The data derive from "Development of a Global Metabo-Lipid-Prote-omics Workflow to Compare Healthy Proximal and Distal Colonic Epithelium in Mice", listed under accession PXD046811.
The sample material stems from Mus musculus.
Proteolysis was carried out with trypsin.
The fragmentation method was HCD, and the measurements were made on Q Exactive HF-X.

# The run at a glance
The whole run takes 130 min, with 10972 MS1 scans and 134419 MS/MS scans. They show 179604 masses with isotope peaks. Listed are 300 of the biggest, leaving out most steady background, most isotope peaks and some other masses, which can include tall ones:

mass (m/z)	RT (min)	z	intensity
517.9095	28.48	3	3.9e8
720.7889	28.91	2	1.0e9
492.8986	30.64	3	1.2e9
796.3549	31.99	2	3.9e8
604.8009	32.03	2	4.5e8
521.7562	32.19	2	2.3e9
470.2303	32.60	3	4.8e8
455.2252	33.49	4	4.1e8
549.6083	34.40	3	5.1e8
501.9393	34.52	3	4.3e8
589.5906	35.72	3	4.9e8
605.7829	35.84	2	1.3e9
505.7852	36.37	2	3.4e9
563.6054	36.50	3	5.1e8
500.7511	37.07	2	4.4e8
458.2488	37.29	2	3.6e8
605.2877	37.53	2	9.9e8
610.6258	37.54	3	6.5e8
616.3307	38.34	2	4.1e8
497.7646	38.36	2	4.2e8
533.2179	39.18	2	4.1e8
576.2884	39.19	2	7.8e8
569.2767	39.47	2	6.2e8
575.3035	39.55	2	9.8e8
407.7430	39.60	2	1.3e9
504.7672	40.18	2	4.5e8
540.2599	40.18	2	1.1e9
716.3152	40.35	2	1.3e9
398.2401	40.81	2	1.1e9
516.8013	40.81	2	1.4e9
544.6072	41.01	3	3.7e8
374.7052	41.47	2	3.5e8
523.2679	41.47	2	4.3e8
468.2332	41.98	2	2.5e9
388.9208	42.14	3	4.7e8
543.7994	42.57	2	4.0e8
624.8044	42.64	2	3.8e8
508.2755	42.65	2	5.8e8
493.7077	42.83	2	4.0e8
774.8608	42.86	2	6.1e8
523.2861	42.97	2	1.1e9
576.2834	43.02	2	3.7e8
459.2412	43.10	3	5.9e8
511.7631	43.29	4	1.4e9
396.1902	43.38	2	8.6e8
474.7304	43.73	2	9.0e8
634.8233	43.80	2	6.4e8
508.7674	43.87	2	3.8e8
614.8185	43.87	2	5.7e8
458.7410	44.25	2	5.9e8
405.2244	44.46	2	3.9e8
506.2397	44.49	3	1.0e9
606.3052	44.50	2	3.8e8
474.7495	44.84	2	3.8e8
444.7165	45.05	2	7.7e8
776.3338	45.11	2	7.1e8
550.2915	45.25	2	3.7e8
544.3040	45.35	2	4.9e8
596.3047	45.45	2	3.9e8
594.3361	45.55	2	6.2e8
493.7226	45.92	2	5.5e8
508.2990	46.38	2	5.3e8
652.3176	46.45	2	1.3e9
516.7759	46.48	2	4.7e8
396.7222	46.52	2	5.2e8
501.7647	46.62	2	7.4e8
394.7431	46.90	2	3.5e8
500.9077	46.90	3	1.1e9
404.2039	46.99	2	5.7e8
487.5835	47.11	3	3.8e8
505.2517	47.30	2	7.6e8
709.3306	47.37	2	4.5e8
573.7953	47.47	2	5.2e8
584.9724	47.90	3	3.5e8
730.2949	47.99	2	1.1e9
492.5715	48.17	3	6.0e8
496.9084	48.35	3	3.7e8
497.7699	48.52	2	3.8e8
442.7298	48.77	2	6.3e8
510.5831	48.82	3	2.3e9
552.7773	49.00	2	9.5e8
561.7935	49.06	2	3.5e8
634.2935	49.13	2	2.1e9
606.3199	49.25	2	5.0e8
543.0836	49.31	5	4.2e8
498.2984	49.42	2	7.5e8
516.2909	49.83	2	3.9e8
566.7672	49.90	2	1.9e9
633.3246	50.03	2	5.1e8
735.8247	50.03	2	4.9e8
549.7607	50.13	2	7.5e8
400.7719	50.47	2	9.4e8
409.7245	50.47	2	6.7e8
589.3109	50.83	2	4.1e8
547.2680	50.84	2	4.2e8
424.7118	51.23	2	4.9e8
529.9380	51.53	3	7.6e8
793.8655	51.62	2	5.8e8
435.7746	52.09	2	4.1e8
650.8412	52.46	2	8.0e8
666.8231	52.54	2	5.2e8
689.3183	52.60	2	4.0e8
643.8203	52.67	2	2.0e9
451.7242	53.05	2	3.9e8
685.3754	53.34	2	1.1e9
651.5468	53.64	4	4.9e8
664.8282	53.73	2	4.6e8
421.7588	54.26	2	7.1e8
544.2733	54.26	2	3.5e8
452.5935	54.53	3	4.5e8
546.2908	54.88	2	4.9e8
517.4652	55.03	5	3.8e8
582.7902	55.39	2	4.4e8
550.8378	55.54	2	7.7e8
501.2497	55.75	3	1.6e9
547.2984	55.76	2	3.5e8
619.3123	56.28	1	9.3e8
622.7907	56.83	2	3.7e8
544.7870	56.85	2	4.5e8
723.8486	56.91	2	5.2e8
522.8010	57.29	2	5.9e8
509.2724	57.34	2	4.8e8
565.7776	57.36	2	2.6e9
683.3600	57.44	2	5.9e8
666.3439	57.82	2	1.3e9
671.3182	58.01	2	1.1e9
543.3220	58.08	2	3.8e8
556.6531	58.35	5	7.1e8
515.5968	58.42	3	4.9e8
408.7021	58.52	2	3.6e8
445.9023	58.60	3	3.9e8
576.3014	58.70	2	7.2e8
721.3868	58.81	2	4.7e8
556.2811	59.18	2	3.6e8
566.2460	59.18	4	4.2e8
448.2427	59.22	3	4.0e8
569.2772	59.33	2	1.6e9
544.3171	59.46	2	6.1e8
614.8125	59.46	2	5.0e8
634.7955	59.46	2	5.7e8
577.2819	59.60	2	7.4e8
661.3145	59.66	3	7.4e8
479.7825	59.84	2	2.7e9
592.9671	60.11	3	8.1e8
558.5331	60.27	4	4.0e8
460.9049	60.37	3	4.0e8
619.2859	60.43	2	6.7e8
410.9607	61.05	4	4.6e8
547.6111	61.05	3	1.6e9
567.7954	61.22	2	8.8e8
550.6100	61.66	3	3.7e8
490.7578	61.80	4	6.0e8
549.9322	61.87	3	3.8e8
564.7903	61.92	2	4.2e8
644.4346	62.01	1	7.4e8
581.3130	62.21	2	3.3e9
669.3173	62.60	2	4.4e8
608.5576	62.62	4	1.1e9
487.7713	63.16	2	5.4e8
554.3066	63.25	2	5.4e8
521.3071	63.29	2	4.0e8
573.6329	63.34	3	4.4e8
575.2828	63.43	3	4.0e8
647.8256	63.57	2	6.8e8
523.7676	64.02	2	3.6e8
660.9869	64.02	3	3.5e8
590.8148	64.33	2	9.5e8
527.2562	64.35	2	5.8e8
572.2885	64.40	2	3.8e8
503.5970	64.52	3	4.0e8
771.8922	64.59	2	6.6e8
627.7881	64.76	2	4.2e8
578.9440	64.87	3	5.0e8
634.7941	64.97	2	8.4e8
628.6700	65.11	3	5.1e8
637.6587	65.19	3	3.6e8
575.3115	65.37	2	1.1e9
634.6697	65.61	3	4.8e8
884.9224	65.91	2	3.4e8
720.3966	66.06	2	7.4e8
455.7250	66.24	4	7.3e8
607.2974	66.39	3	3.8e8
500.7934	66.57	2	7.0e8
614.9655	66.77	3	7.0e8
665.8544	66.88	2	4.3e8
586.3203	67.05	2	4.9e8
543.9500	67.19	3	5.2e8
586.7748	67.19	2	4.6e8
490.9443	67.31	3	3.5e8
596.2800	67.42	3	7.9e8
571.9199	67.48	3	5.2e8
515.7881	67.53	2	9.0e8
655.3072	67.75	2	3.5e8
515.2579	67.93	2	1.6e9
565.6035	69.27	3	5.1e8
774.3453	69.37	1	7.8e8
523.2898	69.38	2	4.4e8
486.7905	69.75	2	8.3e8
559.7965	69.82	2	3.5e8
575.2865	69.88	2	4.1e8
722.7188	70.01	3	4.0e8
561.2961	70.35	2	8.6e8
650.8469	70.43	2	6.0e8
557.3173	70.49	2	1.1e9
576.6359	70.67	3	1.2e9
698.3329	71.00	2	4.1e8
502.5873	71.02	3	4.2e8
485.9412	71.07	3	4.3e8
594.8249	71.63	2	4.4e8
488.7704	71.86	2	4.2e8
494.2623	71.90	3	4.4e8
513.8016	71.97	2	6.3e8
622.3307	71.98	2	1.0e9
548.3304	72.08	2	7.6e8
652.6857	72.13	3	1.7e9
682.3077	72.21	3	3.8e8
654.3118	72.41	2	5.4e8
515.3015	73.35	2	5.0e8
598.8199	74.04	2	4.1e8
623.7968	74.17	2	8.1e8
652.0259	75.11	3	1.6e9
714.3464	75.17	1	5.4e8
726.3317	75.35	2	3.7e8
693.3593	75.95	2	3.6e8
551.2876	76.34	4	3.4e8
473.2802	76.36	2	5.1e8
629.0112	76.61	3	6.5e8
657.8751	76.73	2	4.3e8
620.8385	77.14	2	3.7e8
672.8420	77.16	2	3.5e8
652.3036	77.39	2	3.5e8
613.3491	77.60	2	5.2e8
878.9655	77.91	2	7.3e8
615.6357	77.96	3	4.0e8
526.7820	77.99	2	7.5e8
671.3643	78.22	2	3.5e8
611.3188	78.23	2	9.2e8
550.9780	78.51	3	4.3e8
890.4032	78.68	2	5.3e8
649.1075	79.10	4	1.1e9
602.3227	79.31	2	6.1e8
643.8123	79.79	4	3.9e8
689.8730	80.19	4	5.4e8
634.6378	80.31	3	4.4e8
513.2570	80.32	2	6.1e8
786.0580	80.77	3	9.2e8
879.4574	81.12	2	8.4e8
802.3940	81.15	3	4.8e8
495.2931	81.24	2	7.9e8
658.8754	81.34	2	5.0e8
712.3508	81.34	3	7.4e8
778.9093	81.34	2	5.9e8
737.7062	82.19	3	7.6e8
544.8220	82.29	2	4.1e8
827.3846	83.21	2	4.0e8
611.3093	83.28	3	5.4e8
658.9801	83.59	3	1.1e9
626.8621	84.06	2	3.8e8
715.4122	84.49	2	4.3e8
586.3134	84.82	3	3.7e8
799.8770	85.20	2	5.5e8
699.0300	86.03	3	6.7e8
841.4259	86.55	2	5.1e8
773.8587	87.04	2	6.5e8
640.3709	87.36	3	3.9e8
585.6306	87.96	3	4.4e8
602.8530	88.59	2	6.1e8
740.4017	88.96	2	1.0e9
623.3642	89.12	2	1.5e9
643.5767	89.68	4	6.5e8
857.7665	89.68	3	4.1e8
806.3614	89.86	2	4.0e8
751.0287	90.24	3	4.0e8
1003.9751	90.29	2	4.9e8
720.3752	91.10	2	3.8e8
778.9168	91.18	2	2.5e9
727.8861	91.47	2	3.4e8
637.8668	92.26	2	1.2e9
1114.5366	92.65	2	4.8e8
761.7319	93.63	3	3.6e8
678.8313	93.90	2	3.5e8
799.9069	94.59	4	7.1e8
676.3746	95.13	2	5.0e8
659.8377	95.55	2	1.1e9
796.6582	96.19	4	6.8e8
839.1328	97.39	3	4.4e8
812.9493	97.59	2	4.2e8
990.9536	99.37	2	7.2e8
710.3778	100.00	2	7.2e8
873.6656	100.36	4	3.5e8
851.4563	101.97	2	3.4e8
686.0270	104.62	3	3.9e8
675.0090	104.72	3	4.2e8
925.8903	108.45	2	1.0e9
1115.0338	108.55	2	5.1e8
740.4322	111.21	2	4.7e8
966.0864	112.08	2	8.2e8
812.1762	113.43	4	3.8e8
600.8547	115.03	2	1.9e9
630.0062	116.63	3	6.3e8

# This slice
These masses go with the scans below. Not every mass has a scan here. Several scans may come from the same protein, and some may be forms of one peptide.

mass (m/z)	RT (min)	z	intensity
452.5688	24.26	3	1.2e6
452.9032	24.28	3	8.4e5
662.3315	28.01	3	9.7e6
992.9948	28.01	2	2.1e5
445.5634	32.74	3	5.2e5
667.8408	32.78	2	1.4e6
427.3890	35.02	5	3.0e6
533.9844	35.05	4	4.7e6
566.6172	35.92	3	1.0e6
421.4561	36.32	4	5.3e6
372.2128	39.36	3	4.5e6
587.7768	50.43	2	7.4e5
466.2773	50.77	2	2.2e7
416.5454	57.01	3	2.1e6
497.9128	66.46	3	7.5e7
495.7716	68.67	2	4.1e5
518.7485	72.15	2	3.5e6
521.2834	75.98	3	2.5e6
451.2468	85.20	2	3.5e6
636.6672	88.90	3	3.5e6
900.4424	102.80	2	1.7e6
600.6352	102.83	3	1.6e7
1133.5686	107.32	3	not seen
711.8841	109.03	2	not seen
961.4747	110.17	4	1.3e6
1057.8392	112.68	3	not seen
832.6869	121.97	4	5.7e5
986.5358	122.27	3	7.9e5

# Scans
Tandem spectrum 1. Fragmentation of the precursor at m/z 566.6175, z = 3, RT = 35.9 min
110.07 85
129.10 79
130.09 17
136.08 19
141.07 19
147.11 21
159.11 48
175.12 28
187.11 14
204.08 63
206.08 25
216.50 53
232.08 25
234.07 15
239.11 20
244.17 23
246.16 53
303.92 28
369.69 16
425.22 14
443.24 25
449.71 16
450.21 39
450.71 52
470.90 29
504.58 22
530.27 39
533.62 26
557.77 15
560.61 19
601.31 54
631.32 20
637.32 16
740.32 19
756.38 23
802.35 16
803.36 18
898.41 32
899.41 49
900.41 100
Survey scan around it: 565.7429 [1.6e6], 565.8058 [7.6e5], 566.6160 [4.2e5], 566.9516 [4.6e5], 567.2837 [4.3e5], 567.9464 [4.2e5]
Best match: SVTHVTTFSHASPGNR - 90%
Protein: Smoothelin (Smtn, Q921U8)
What each peak is:
110.07: Imm-H
601.31: y6
159.11: a2
530.27: y5
470.90: y13^3
175.12: y1
443.24: y4
756.38: y14^2
504.58: y14^3
560.61: parent-H2O^3
369.69: y7^2
637.32: y12^2
187.11: b2
425.22: b4

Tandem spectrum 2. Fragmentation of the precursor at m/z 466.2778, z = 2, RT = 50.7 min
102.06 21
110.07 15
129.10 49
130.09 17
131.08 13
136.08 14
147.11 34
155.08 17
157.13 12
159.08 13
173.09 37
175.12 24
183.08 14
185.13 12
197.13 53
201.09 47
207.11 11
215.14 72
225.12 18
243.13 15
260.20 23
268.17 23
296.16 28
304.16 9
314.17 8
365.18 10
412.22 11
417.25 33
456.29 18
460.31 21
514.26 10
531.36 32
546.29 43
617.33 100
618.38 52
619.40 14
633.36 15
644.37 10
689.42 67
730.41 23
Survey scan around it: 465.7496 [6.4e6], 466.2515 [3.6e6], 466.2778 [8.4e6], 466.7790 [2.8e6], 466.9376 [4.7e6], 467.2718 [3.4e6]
Best match: ELASATVIK - 99%
Protein: MICOS complex subunit Mic27 (Apool, Q78IK4)
What each peak is:
215.14: a2
689.42: y7
618.38: y6
129.10: y1-H2O
147.11: y1
531.36: y5
296.16: b3-H2O
260.20: y2
102.06: a1
460.31: y4
225.12: b2-H2O
130.09: y1-NH3
243.13: b2
314.17: b3

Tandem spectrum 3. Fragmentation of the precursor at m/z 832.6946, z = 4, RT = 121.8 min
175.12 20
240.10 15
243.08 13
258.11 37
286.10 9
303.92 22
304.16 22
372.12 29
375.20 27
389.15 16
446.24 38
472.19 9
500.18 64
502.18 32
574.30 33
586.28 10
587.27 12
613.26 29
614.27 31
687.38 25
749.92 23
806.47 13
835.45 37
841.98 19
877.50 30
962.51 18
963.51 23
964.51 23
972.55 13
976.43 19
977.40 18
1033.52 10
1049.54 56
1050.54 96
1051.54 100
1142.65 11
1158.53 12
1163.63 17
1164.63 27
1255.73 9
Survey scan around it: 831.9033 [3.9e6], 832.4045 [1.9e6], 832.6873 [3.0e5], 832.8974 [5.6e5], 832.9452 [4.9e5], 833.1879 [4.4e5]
Best match: GSNMFNHLSAVSESIAALGWIAVSPKPGPYVK - 90%
Protein: Adenylyl cyclase-associated protein 2 (Cap2, Q9CYT6)
What each peak is:
877.50: y17^2
749.92: y14^2
841.98: y16^2
972.55: y9
806.47: y15^2
1158.53: b11
1142.65: y11
1255.73: y12

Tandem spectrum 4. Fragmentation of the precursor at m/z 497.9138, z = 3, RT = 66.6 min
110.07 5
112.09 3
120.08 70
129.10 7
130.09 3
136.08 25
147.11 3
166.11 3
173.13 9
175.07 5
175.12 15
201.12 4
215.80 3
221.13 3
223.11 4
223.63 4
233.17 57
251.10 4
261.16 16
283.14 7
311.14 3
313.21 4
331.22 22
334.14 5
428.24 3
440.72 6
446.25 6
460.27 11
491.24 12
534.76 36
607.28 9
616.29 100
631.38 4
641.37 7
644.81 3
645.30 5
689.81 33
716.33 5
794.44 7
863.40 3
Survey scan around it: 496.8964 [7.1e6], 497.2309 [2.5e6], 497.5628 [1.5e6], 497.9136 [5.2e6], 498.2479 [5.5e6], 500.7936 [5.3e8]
Best match: LFYSTFATDDRR - 99%
Protein: Enoyl-CoA hydratase, mitochondrial (Echs1, Q8BH95)
What each peak is:
616.29: y10^2
120.08: Imm-F
233.17: a2
534.76: y9^2
136.08: Imm-Y
331.22: y2
261.16: b2
175.12: y1
491.24: y8^2
607.28: y10-H2O^2
283.14: internal FY-CO
446.25: y3
440.72: y7^2
716.33: y6-NH3
645.30: y5-NH3
223.11: internal YS-CO
313.21: y2-H2O
251.10: internal YS
223.63: y3^2
863.40: y7-NH3
311.14: internal FY
166.11: y2^2
428.24: y3-H2O
112.09: Imm-R-NH3

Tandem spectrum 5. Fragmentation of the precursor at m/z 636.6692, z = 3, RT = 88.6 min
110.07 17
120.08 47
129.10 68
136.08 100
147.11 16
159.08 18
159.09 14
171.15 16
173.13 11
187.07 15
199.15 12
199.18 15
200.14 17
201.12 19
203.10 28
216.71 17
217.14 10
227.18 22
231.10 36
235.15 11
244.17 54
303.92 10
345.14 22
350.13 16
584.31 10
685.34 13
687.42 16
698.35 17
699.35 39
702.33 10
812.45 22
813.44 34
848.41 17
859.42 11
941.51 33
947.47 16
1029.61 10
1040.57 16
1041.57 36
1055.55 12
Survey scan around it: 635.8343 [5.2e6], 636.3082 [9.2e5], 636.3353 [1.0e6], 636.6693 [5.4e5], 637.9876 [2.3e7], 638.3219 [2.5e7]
Best match: DAYVYLKNPPQDFLPK - 90%
Protein: MICOS complex subunit Mic27 (Apool, Q78IK4)
What each peak is:
136.08: Imm-Y
129.10: y1-H2O
244.17: y2
120.08: Imm-F
941.51: y8
159.08: a2
698.35: internal PPQDFL
147.11: y1
350.13: b3
187.07: b2
1055.55: y9

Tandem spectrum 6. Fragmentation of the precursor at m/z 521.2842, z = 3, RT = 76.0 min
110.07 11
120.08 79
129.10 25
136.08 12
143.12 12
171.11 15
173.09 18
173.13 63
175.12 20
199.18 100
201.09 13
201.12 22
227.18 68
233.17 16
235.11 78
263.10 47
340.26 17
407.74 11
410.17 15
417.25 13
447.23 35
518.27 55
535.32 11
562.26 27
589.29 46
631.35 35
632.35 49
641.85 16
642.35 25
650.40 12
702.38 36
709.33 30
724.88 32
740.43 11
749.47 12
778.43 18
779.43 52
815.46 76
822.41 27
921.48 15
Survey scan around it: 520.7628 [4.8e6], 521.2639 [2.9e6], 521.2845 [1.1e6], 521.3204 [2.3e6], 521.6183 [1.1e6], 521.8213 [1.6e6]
Best match: LGLNDKVLFDNTGR - 99%
Protein: AP-1 complex subunit mu-1 (Ap1m1, P35585)
What each peak is:
120.08: Imm-F
447.23: y4
724.88: y13^2
709.33: y6
822.41: y7
562.26: y5
175.12: y1
921.48: y8
171.11: b2
143.12: a2
740.43: b7

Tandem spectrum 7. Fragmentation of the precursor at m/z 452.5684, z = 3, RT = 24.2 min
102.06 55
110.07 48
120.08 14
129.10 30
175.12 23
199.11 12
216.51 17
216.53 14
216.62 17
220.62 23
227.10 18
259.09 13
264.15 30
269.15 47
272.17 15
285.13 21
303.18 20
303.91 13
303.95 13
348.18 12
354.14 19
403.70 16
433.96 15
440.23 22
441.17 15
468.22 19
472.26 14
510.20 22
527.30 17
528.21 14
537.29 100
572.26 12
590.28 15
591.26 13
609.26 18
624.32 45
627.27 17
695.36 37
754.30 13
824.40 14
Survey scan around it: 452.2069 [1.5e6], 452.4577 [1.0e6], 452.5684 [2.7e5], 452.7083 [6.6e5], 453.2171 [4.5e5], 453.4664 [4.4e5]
Best match: LEKEGSAGGPGTPR - 40%
Protein: Smoothelin (Smtn, Q921U8), if the peptide is right
What each peak is:
102.06: Imm-E
264.15: y5^2
175.12: y1
527.30: y5
272.17: y2
348.18: y8-NH3^2
Looks chimeric with: VSEHSSPEEEASPHQR [z=4] - y2 303.18, y3 440.23, y4 537.29, y5 624.32, b6 627.27, y6 695.36, y7 824.40

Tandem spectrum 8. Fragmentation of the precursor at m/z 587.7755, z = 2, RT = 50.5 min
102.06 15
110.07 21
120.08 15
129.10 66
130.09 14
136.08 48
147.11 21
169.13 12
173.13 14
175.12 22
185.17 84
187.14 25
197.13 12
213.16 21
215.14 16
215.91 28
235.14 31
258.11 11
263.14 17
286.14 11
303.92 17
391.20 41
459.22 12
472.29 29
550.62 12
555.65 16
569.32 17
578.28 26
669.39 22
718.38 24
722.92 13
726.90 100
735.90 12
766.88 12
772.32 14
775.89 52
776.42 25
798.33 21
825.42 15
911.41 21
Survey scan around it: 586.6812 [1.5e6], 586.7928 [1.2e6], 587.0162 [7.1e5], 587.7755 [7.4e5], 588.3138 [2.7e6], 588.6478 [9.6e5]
Best match: TTTVESSFM[Oxidation]R - 60%
Protein: Smoothelin (Smtn, Q921U8), if the peptide is right
What each peak is:
175.12: y1
102.06: Imm-E
120.08: Imm-F
772.32: y6
286.14: b3-H2O

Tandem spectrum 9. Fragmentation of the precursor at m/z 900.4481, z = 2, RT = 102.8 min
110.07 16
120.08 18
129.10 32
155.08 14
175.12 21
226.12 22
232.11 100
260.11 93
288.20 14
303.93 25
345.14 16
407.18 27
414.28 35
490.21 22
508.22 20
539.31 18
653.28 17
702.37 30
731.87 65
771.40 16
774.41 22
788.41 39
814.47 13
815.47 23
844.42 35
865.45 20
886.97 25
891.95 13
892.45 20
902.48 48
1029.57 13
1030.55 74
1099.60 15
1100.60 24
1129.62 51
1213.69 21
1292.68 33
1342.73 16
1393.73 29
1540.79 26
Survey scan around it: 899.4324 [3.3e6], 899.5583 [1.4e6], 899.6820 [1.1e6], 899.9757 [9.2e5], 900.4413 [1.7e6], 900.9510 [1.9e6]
Best match: C[Carbamidomethyl]VFTYVQSLYNHLR - 99%
Protein: Smoothelin (Smtn, Q921U8) (or a close relative)
What each peak is:
232.11: a2
260.11: b2
1030.55: y8
1129.62: y9
902.48: y7
1292.68: y10
702.37: y5
1393.73: y11
407.18: b3
1540.79: y12
490.21: b4-H2O
175.12: y1
508.22: b4
120.08: Imm-F
539.31: y4
653.28: b5-H2O
110.07: Imm-H
288.20: y2

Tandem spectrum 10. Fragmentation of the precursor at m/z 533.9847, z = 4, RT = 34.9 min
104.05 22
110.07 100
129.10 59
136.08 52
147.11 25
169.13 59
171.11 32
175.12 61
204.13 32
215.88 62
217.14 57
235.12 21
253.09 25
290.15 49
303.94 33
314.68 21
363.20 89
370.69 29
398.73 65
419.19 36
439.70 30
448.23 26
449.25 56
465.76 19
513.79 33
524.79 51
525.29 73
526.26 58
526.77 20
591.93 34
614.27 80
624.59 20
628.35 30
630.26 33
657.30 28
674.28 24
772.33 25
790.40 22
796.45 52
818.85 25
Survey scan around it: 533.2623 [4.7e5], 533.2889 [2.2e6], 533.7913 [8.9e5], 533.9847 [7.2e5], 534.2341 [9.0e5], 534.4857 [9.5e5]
Best match: LMDHGQSHPDDKDMYSTR - 99%
Protein: MICOS complex subunit Mic27 (Apool, Q78IK4)
What each peak is:
110.07: Imm-H
363.20: y3
614.27: y10^2
175.12: y1
526.26: y4
217.14: a2
136.08: Imm-Y
591.93: y15^3
630.26: y16^3
657.30: y5
253.09: internal DH
772.33: y6
818.85: y14^2
674.28: y11-NH3^2
104.05: Imm-M
235.12: internal HP

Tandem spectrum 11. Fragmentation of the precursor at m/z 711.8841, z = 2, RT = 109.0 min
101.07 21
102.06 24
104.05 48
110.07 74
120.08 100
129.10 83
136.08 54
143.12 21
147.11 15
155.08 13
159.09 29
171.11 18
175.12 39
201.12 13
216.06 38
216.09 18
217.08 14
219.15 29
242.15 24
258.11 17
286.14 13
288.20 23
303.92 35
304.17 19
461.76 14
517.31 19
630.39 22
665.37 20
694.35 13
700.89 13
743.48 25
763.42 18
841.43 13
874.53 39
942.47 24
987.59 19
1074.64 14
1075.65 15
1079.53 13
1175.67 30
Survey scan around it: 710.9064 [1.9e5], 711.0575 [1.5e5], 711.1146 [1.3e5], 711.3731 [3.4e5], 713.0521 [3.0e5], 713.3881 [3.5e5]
Best match: DTMSLMILQTIR isolated at M+1 - 99%
Protein: General transcription factor 3C polypeptide 5 (Gtf3c5, Q8R2T8)
What each peak is:
104.05: Imm-M
874.53: y7
175.12: y1
743.48: y6
288.20: y2
630.39: y5
101.07: Imm-Q
517.31: y4
1075.65: y9 iso1
217.08: b2
1074.64: y9

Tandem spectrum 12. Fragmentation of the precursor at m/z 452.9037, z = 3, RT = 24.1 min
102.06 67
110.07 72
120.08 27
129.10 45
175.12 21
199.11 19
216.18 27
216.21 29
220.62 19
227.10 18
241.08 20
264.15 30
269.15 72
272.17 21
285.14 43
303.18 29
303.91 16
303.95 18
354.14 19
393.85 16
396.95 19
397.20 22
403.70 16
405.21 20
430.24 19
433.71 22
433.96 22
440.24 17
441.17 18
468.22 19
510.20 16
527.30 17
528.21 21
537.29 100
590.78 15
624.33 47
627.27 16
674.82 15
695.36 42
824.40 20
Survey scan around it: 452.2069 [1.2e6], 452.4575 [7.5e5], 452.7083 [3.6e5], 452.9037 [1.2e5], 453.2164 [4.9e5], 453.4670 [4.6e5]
Best match: LEKEGSAGGPGTPR isolated at M+1 - 70%
Protein: Smoothelin (Smtn, Q921U8), if the peptide is right
What each peak is:
102.06: Imm-E
264.15: y5^2
175.12: y1
272.17: y2
430.24: y4
527.30: y5

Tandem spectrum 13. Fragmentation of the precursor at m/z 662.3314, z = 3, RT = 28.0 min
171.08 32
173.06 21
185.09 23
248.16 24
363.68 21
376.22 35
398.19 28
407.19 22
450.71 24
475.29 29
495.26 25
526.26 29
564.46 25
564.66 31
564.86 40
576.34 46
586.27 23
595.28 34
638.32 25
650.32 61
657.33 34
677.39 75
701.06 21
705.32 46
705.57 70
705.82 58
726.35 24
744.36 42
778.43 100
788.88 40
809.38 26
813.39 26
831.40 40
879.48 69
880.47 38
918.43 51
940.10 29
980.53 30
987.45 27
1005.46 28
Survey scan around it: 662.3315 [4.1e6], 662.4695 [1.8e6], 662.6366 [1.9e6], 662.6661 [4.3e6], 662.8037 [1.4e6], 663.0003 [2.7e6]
Best match: RLENGSSSSSTTTTTVQTK - 99%
Protein: Smoothelin (Smtn, Q921U8)
What each peak is:
778.43: y7
677.39: y6
879.48: y8
918.43: b9
576.34: y5
744.36: b7
831.40: b8
376.22: y3
657.33: b6
595.28: b12-H2O^2
980.53: y9
475.29: y4
1005.46: b10
987.45: b10-H2O
813.39: b8-H2O
248.16: y2
450.71: b9-H2O^2
726.35: b7-H2O
407.19: b8-H2O^2
363.68: b7-H2O^2

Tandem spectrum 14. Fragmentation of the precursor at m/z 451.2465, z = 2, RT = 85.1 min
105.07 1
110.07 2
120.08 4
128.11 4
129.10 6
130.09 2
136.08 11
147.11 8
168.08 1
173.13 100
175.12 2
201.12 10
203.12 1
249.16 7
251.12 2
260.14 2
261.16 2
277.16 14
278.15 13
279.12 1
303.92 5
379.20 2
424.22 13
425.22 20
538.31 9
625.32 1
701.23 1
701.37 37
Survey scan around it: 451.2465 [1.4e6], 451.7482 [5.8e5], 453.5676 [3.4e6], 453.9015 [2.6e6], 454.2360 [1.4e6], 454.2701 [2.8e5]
Best match: SIYLFMK - 99%
Protein: MICOS complex subunit Mic27 (Apool, Q78IK4)
What each peak is:
173.13: a2
701.37: y5
425.22: y3
277.16: internal IY
278.15: y2
424.22: internal YLF
136.08: Imm-Y
201.12: b2
538.31: y4
147.11: y1
249.16: internal IY-CO
129.10: y1-H2O
120.08: Imm-F
130.09: y1-NH3
251.12: internal FM-CO
261.16: internal LF
260.14: y2-H2O
279.12: internal FM

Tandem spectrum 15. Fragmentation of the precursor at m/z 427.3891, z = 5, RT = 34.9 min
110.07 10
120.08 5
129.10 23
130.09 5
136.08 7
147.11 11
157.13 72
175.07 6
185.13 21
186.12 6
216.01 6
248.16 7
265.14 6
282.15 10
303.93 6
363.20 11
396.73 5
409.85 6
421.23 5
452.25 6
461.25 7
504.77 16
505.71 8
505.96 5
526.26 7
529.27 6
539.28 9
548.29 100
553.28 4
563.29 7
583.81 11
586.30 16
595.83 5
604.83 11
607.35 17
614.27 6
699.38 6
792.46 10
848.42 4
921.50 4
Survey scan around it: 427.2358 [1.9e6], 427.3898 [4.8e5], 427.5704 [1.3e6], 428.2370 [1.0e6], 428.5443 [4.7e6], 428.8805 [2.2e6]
The same neutral mass as scan 10, in a different charge state and at about the same time. The peaks in common include scan 10's y3, y4 and y10^2.
Best match: LMDHGQSHPDDKDMYSTR - 60%
Protein: MICOS complex subunit Mic27 (Apool, Q78IK4), if the peptide is right
What each peak is:
363.20: y3
110.07: Imm-H
136.08: Imm-Y
526.26: y4
614.27: y10^2
409.85: y10^3

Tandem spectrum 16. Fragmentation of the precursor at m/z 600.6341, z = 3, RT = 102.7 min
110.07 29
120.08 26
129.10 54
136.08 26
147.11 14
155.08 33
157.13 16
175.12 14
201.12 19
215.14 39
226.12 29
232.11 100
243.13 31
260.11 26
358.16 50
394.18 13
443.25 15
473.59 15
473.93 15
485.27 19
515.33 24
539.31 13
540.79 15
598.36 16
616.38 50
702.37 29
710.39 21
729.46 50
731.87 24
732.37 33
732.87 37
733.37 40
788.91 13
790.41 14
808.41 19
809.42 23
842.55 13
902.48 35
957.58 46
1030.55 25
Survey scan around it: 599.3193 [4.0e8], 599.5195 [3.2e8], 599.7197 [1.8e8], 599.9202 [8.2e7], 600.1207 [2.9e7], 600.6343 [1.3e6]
The same neutral mass as scan 9, in a different charge state and at about the same time. Recurring here: that scan's b2, y1, y4, y5, y7 and y8.
Best match: C[Carbamidomethyl]VFTYVQSLYNHLR - 90%
Protein: Smoothelin (Smtn, Q921U8) (or a close relative)
What each peak is:
232.11: a2
902.48: y7
702.37: y5
110.07: Imm-H
120.08: Imm-F
260.11: b2
136.08: Imm-Y
1030.55: y8
175.12: y1
539.31: y4

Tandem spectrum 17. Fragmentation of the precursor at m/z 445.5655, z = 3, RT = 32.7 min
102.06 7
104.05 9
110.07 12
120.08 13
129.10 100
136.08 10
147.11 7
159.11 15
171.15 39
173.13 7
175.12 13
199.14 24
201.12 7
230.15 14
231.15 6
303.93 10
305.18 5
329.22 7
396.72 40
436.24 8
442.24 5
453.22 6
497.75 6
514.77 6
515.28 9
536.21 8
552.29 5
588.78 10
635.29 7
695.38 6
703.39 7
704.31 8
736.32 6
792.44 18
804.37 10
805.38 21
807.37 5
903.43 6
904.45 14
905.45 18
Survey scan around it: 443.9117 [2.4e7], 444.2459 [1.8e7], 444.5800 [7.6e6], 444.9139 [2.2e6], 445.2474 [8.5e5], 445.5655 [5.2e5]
Best match: GKVNSITVDNC[Carbamidomethyl]K - 90%
Protein: Adenylyl cyclase-associated protein 2 (Cap2, Q9CYT6)
What each peak is:
129.10: y1-H2O
536.21: y4
147.11: y1
635.29: y5
514.77: b10^2
736.32: y6

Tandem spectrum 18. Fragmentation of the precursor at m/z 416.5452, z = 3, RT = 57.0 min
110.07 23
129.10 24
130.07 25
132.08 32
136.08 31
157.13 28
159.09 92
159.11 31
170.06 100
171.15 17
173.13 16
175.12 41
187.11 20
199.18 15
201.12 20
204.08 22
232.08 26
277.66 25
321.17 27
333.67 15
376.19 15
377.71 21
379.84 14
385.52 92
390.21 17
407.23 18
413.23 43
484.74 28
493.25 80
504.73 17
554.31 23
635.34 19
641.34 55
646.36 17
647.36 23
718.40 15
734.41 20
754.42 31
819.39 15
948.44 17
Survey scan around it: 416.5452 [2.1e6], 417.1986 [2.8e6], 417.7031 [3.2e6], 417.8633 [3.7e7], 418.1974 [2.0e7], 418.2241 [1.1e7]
Best match: ISVEFC[Carbamidomethyl]HVTR - 90%
Protein: Vacuolar protein sorting-associated protein 53 homolog (Vps53, Q8CCB4)
What each peak is:
175.12: y1
110.07: Imm-H
201.12: b2
948.44: y7
173.13: a2
819.39: y6

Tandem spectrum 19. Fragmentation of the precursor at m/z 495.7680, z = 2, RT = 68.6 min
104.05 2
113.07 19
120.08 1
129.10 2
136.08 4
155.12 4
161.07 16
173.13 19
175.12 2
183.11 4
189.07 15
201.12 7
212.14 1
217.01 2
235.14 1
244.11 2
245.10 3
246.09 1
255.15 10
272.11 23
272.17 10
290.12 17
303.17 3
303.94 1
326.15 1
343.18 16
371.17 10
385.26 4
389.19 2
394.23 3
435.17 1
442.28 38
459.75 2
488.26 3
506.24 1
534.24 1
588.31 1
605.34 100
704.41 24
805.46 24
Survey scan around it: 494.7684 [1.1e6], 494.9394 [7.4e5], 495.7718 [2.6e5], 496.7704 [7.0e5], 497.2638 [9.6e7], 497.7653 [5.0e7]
Best match: no confident match

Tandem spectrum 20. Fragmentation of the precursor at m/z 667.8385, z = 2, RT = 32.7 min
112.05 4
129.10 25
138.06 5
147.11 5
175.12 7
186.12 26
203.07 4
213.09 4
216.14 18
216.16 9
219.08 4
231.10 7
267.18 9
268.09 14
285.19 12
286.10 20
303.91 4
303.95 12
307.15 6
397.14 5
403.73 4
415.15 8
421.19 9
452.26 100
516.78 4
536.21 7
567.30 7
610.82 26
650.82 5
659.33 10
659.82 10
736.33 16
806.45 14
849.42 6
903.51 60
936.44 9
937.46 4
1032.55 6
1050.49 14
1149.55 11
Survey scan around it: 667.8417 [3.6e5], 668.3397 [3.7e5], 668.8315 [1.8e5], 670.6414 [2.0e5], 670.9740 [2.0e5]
The same neutral mass as scan 17, at another charge and at about the same time. The peaks in common include scan 17's y1, y4 and y6.
Best match: GKVNSITVDNC[Carbamidomethyl]K - 99%
Protein: Adenylyl cyclase-associated protein 2 (Cap2, Q9CYT6)
What each peak is:
186.12: b2
129.10: y1-H2O
736.33: y6
1050.49: y9
285.19: b3
1149.55: y10
659.33: parent-NH3^2
936.44: y8
267.18: b3-H2O
421.19: y3
536.21: y4
307.15: y2
849.42: y7
147.11: y1

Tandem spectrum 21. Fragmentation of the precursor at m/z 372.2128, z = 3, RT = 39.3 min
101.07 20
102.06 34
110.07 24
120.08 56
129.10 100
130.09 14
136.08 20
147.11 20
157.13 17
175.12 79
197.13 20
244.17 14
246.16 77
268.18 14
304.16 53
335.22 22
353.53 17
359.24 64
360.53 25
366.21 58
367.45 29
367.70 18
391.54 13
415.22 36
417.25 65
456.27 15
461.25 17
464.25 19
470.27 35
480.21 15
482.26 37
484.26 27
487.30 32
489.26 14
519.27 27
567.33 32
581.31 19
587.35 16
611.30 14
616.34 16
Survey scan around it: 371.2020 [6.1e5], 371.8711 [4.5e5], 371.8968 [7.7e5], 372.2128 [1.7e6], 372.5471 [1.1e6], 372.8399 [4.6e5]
Best match: unknown

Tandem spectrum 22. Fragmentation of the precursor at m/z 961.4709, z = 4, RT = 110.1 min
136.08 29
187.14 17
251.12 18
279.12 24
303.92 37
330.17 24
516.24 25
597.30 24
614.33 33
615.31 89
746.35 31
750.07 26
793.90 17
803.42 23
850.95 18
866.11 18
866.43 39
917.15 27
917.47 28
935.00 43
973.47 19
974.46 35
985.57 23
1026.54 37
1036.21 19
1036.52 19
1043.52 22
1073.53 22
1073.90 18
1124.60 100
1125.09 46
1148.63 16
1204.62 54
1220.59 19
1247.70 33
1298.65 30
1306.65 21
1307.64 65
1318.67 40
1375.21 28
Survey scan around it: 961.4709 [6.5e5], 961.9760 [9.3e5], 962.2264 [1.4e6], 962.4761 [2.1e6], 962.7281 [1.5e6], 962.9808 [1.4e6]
Best match: unidentified
Part of the spectrum fits: TIDWVSFVEVMPQNQK [z=2] - b3 330.17, b4 516.24, y5 614.33, b5 615.31, y8 973.47, y11 1306.65, b11 1307.64

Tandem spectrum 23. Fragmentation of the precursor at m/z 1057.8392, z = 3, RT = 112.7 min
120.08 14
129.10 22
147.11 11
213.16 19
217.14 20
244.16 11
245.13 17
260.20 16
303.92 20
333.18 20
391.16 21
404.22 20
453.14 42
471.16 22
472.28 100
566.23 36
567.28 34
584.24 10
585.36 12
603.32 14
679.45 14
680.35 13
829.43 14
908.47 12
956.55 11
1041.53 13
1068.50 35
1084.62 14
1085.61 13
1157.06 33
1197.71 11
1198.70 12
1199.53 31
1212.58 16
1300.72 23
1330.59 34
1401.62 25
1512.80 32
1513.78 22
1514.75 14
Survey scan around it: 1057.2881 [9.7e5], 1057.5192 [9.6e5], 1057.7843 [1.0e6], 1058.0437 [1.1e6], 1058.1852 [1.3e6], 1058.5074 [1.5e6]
Best match: KPVIAAVNGYALGGGC[Carbamidomethyl]ELAMMC[Carbamidomethyl]DIIYAGEK - 90%
Protein: Enoyl-CoA hydratase, mitochondrial (Echs1, Q8BH95)
What each peak is:
1068.50: y9
567.28: y5
1330.59: y11
1199.53: y10
1401.62: y12
129.10: y1-H2O
333.18: y3
404.22: y4
1084.62: b11
829.43: b17^2
679.45: b7
680.35: y6
908.47: y8
147.11: y1
1197.71: b12

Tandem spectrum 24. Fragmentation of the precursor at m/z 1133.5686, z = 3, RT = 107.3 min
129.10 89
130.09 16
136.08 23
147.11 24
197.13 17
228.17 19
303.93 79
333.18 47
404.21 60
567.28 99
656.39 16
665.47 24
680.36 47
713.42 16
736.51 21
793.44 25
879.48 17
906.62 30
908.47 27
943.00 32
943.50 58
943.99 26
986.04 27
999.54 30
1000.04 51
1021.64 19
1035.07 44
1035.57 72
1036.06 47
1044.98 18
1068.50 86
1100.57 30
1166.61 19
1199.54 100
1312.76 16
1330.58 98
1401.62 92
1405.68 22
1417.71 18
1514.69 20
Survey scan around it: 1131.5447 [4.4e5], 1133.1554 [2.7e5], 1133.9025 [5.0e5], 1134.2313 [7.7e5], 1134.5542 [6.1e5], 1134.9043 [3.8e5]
Relative to scan 23, this peptide measures about 227.19 Da heavier. The peaks in common include that scan's y4, y5, y6, y8, y9, y10, y11 and y12. Shifted by that mass, divided by the ion's charge: that scan's b7 to 906.62 (b9 here), b17^2 to 943.00 (b19^2 here).
Best match: VKKPVIAAVNGYALGGGC[Carbamidomethyl]ELAMMC[Carbamidomethyl]DIIYAGEK - 99%
Protein: Enoyl-CoA hydratase, mitochondrial (Echs1, Q8BH95)
What each peak is:
1199.54: y10
567.28: y5
1330.58: y11
1401.62: y12
129.10: y1-H2O
1068.50: y9
1035.57: b21^2 iso1
404.21: y4
943.50: b19^2 iso1
1000.04: b20^2 iso1
333.18: y3
680.36: y6
1035.07: b21^2
943.00: b19^2
1100.57: b22^2
999.54: b20^2
906.62: b9
908.47: y8
793.44: y7
147.11: y1
665.47: b6
136.08: Imm-Y
736.51: b7
1514.69: y13
228.17: b2
197.13: internal PV
130.09: y1-NH3
656.39: b13^2

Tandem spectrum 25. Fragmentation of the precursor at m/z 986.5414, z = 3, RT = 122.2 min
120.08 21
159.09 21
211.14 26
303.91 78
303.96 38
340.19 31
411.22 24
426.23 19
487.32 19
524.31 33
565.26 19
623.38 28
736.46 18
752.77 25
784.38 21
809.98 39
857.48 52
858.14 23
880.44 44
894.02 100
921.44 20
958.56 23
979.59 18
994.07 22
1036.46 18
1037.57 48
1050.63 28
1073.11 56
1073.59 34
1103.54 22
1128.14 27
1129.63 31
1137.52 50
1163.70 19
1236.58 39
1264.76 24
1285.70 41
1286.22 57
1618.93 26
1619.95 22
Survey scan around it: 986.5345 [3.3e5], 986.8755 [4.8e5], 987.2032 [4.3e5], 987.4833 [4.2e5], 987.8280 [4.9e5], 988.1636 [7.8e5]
Best match: GGVSSPSGALASAEPAPASVTLAELLHLVQK - 90%
Protein: Peroxisomal biogenesis factor 39 (Pex39, Q9D727)
What each peak is:
894.02: y17^2
1073.11: y21^2
1037.57: y20^2
1285.70: y26^2
809.98: y15^2
1129.63: y22^2
1050.63: y9
1618.93: y15
1264.76: y11
958.56: y18^2
994.07: y19^2
487.32: y4
1163.70: y10
426.23: internal PSGAL
979.59: y8
Looks chimeric with: VLPLEALVTDAGEVTEMGK [z=2] - y5 565.26, b6 623.38, b7 736.46, y9 921.44, y12 1236.58

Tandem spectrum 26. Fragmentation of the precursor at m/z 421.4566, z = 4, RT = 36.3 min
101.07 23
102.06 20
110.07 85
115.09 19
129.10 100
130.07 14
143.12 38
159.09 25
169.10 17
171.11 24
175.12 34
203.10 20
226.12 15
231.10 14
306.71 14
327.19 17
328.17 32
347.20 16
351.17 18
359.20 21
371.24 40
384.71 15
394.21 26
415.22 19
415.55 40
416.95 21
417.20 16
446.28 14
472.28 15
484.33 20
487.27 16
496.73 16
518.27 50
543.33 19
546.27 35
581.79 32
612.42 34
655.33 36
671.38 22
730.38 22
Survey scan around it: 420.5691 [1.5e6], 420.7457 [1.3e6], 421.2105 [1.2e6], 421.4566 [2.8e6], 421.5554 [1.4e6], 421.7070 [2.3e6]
Best match: QDNKENWLHSQQR - 90%
Protein: Smoothelin (Smtn, Q921U8)
What each peak is:
110.07: Imm-H
518.27: y4
655.33: y5
175.12: y1
328.17: y5^2
159.09: Imm-W
101.07: a1
416.95: parent-H2O^4
102.06: Imm-E
417.20: parent-NH3^4
384.71: y6^2

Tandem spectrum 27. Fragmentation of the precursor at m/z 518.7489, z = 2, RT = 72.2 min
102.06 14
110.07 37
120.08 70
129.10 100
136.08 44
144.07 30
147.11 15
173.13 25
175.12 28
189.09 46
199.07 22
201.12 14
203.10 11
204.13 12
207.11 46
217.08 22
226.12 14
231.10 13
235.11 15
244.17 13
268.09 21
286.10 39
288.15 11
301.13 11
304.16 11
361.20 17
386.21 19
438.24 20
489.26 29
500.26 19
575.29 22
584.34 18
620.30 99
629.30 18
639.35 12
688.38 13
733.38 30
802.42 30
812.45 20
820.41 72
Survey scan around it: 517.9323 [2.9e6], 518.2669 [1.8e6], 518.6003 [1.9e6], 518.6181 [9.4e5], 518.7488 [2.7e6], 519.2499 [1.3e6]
Best match: DTSIMQWR - 99%
Protein: Echinoderm microtubule-associated protein-like 1 (Eml1, Q05BC3)
What each peak is:
620.30: y4
820.41: y6
189.09: a2
286.10: b3-H2O
733.38: y5
489.26: y3
175.12: y1
217.08: b2
199.07: b2-H2O
361.20: y2
Looks chimeric with: KGVEGLIDIENPNR [z=3] - y3 386.21, y4 500.26, b6 584.34, y5 629.30, b8 812.45

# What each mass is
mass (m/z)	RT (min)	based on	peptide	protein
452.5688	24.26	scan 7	LEKEGSAGGPGTPR (only a guess)	Smtn, if the peptide is right
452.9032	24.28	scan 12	LEKEGSAGGPGTPR isolated at M+1 (uncertain)	Smtn, if the peptide is right
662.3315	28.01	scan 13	RLENGSSSSSTTTTTVQTK	Smtn
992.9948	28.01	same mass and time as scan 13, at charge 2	RLENGSSSSSTTTTTVQTK	Smtn
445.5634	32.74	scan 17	GKVNSITVDNC[Carbamidomethyl]K	Cap2
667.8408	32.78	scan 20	GKVNSITVDNC[Carbamidomethyl]K	Cap2
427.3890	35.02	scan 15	LMDHGQSHPDDKDMYSTR (uncertain)	Apool, if the peptide is right
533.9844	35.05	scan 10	LMDHGQSHPDDKDMYSTR	Apool
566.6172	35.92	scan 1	SVTHVTTFSHASPGNR	Smtn
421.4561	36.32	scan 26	QDNKENWLHSQQR	Smtn
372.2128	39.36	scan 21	unassigned	-
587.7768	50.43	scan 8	TTTVESSFM[Oxidation]R (uncertain)	Smtn, if the peptide is right
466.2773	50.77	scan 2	ELASATVIK	Apool
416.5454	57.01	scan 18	ISVEFC[Carbamidomethyl]HVTR	Vps53
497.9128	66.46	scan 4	LFYSTFATDDRR	Echs1
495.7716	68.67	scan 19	unassigned	-
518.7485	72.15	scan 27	DTSIMQWR	Eml1
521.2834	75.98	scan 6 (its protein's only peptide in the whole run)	LGLNDKVLFDNTGR	Ap1m1 (rests on one peptide)
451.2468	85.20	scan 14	SIYLFMK	Apool
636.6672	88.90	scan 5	DAYVYLKNPPQDFLPK	Apool
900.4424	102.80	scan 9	C[Carbamidomethyl]VFTYVQSLYNHLR	Smtn (or a close relative)
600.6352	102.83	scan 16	C[Carbamidomethyl]VFTYVQSLYNHLR	Smtn (or a close relative)
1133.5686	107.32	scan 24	VKKPVIAAVNGYALGGGC[Carbamidomethyl]ELAMMC[Carbamidomethyl]DIIYAGEK	Echs1
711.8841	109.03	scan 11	DTMSLMILQTIR isolated at M+1	Gtf3c5
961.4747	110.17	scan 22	unassigned	-
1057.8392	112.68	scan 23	KPVIAAVNGYALGGGC[Carbamidomethyl]ELAMMC[Carbamidomethyl]DIIYAGEK	Echs1
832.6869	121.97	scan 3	GSNMFNHLSAVSESIAALGWIAVSPKPGPYVK	Cap2
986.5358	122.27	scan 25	GGVSSPSGALASAEPAPASVTLAELLHLVQK	Pex39

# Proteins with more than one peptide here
- Scans 1, 9, 13, 16 and 26: 4 peptides of Smoothelin (Smtn, Q921U8). These scans cover residues 59-71, 521-536, 692-710 and 899-912 of its 923 residues. 1 of the peptides could also come from a close relative. Scans 7, 8 and 12 may belong here too.
- Scans 2, 5, 10 and 14: 4 peptides of MICOS complex subunit Mic27 (Apool, Q78IK4). These scans cover residues 81-87, 99-114, 223-231 and 247-264 of its 265 residues. Scan 15 may belong here too.
- Scans 3, 17 and 20: 2 peptides of Adenylyl cyclase-associated protein 2 (Cap2, Q9CYT6). These scans cover residues 126-157 and 367-378 of its 476 residues.
- Scans 4, 23 and 24: 3 peptides of Enoyl-CoA hydratase, mitochondrial (Echs1, Q8BH95). These scans cover residues 126-157 and 262-273 of its 290 residues.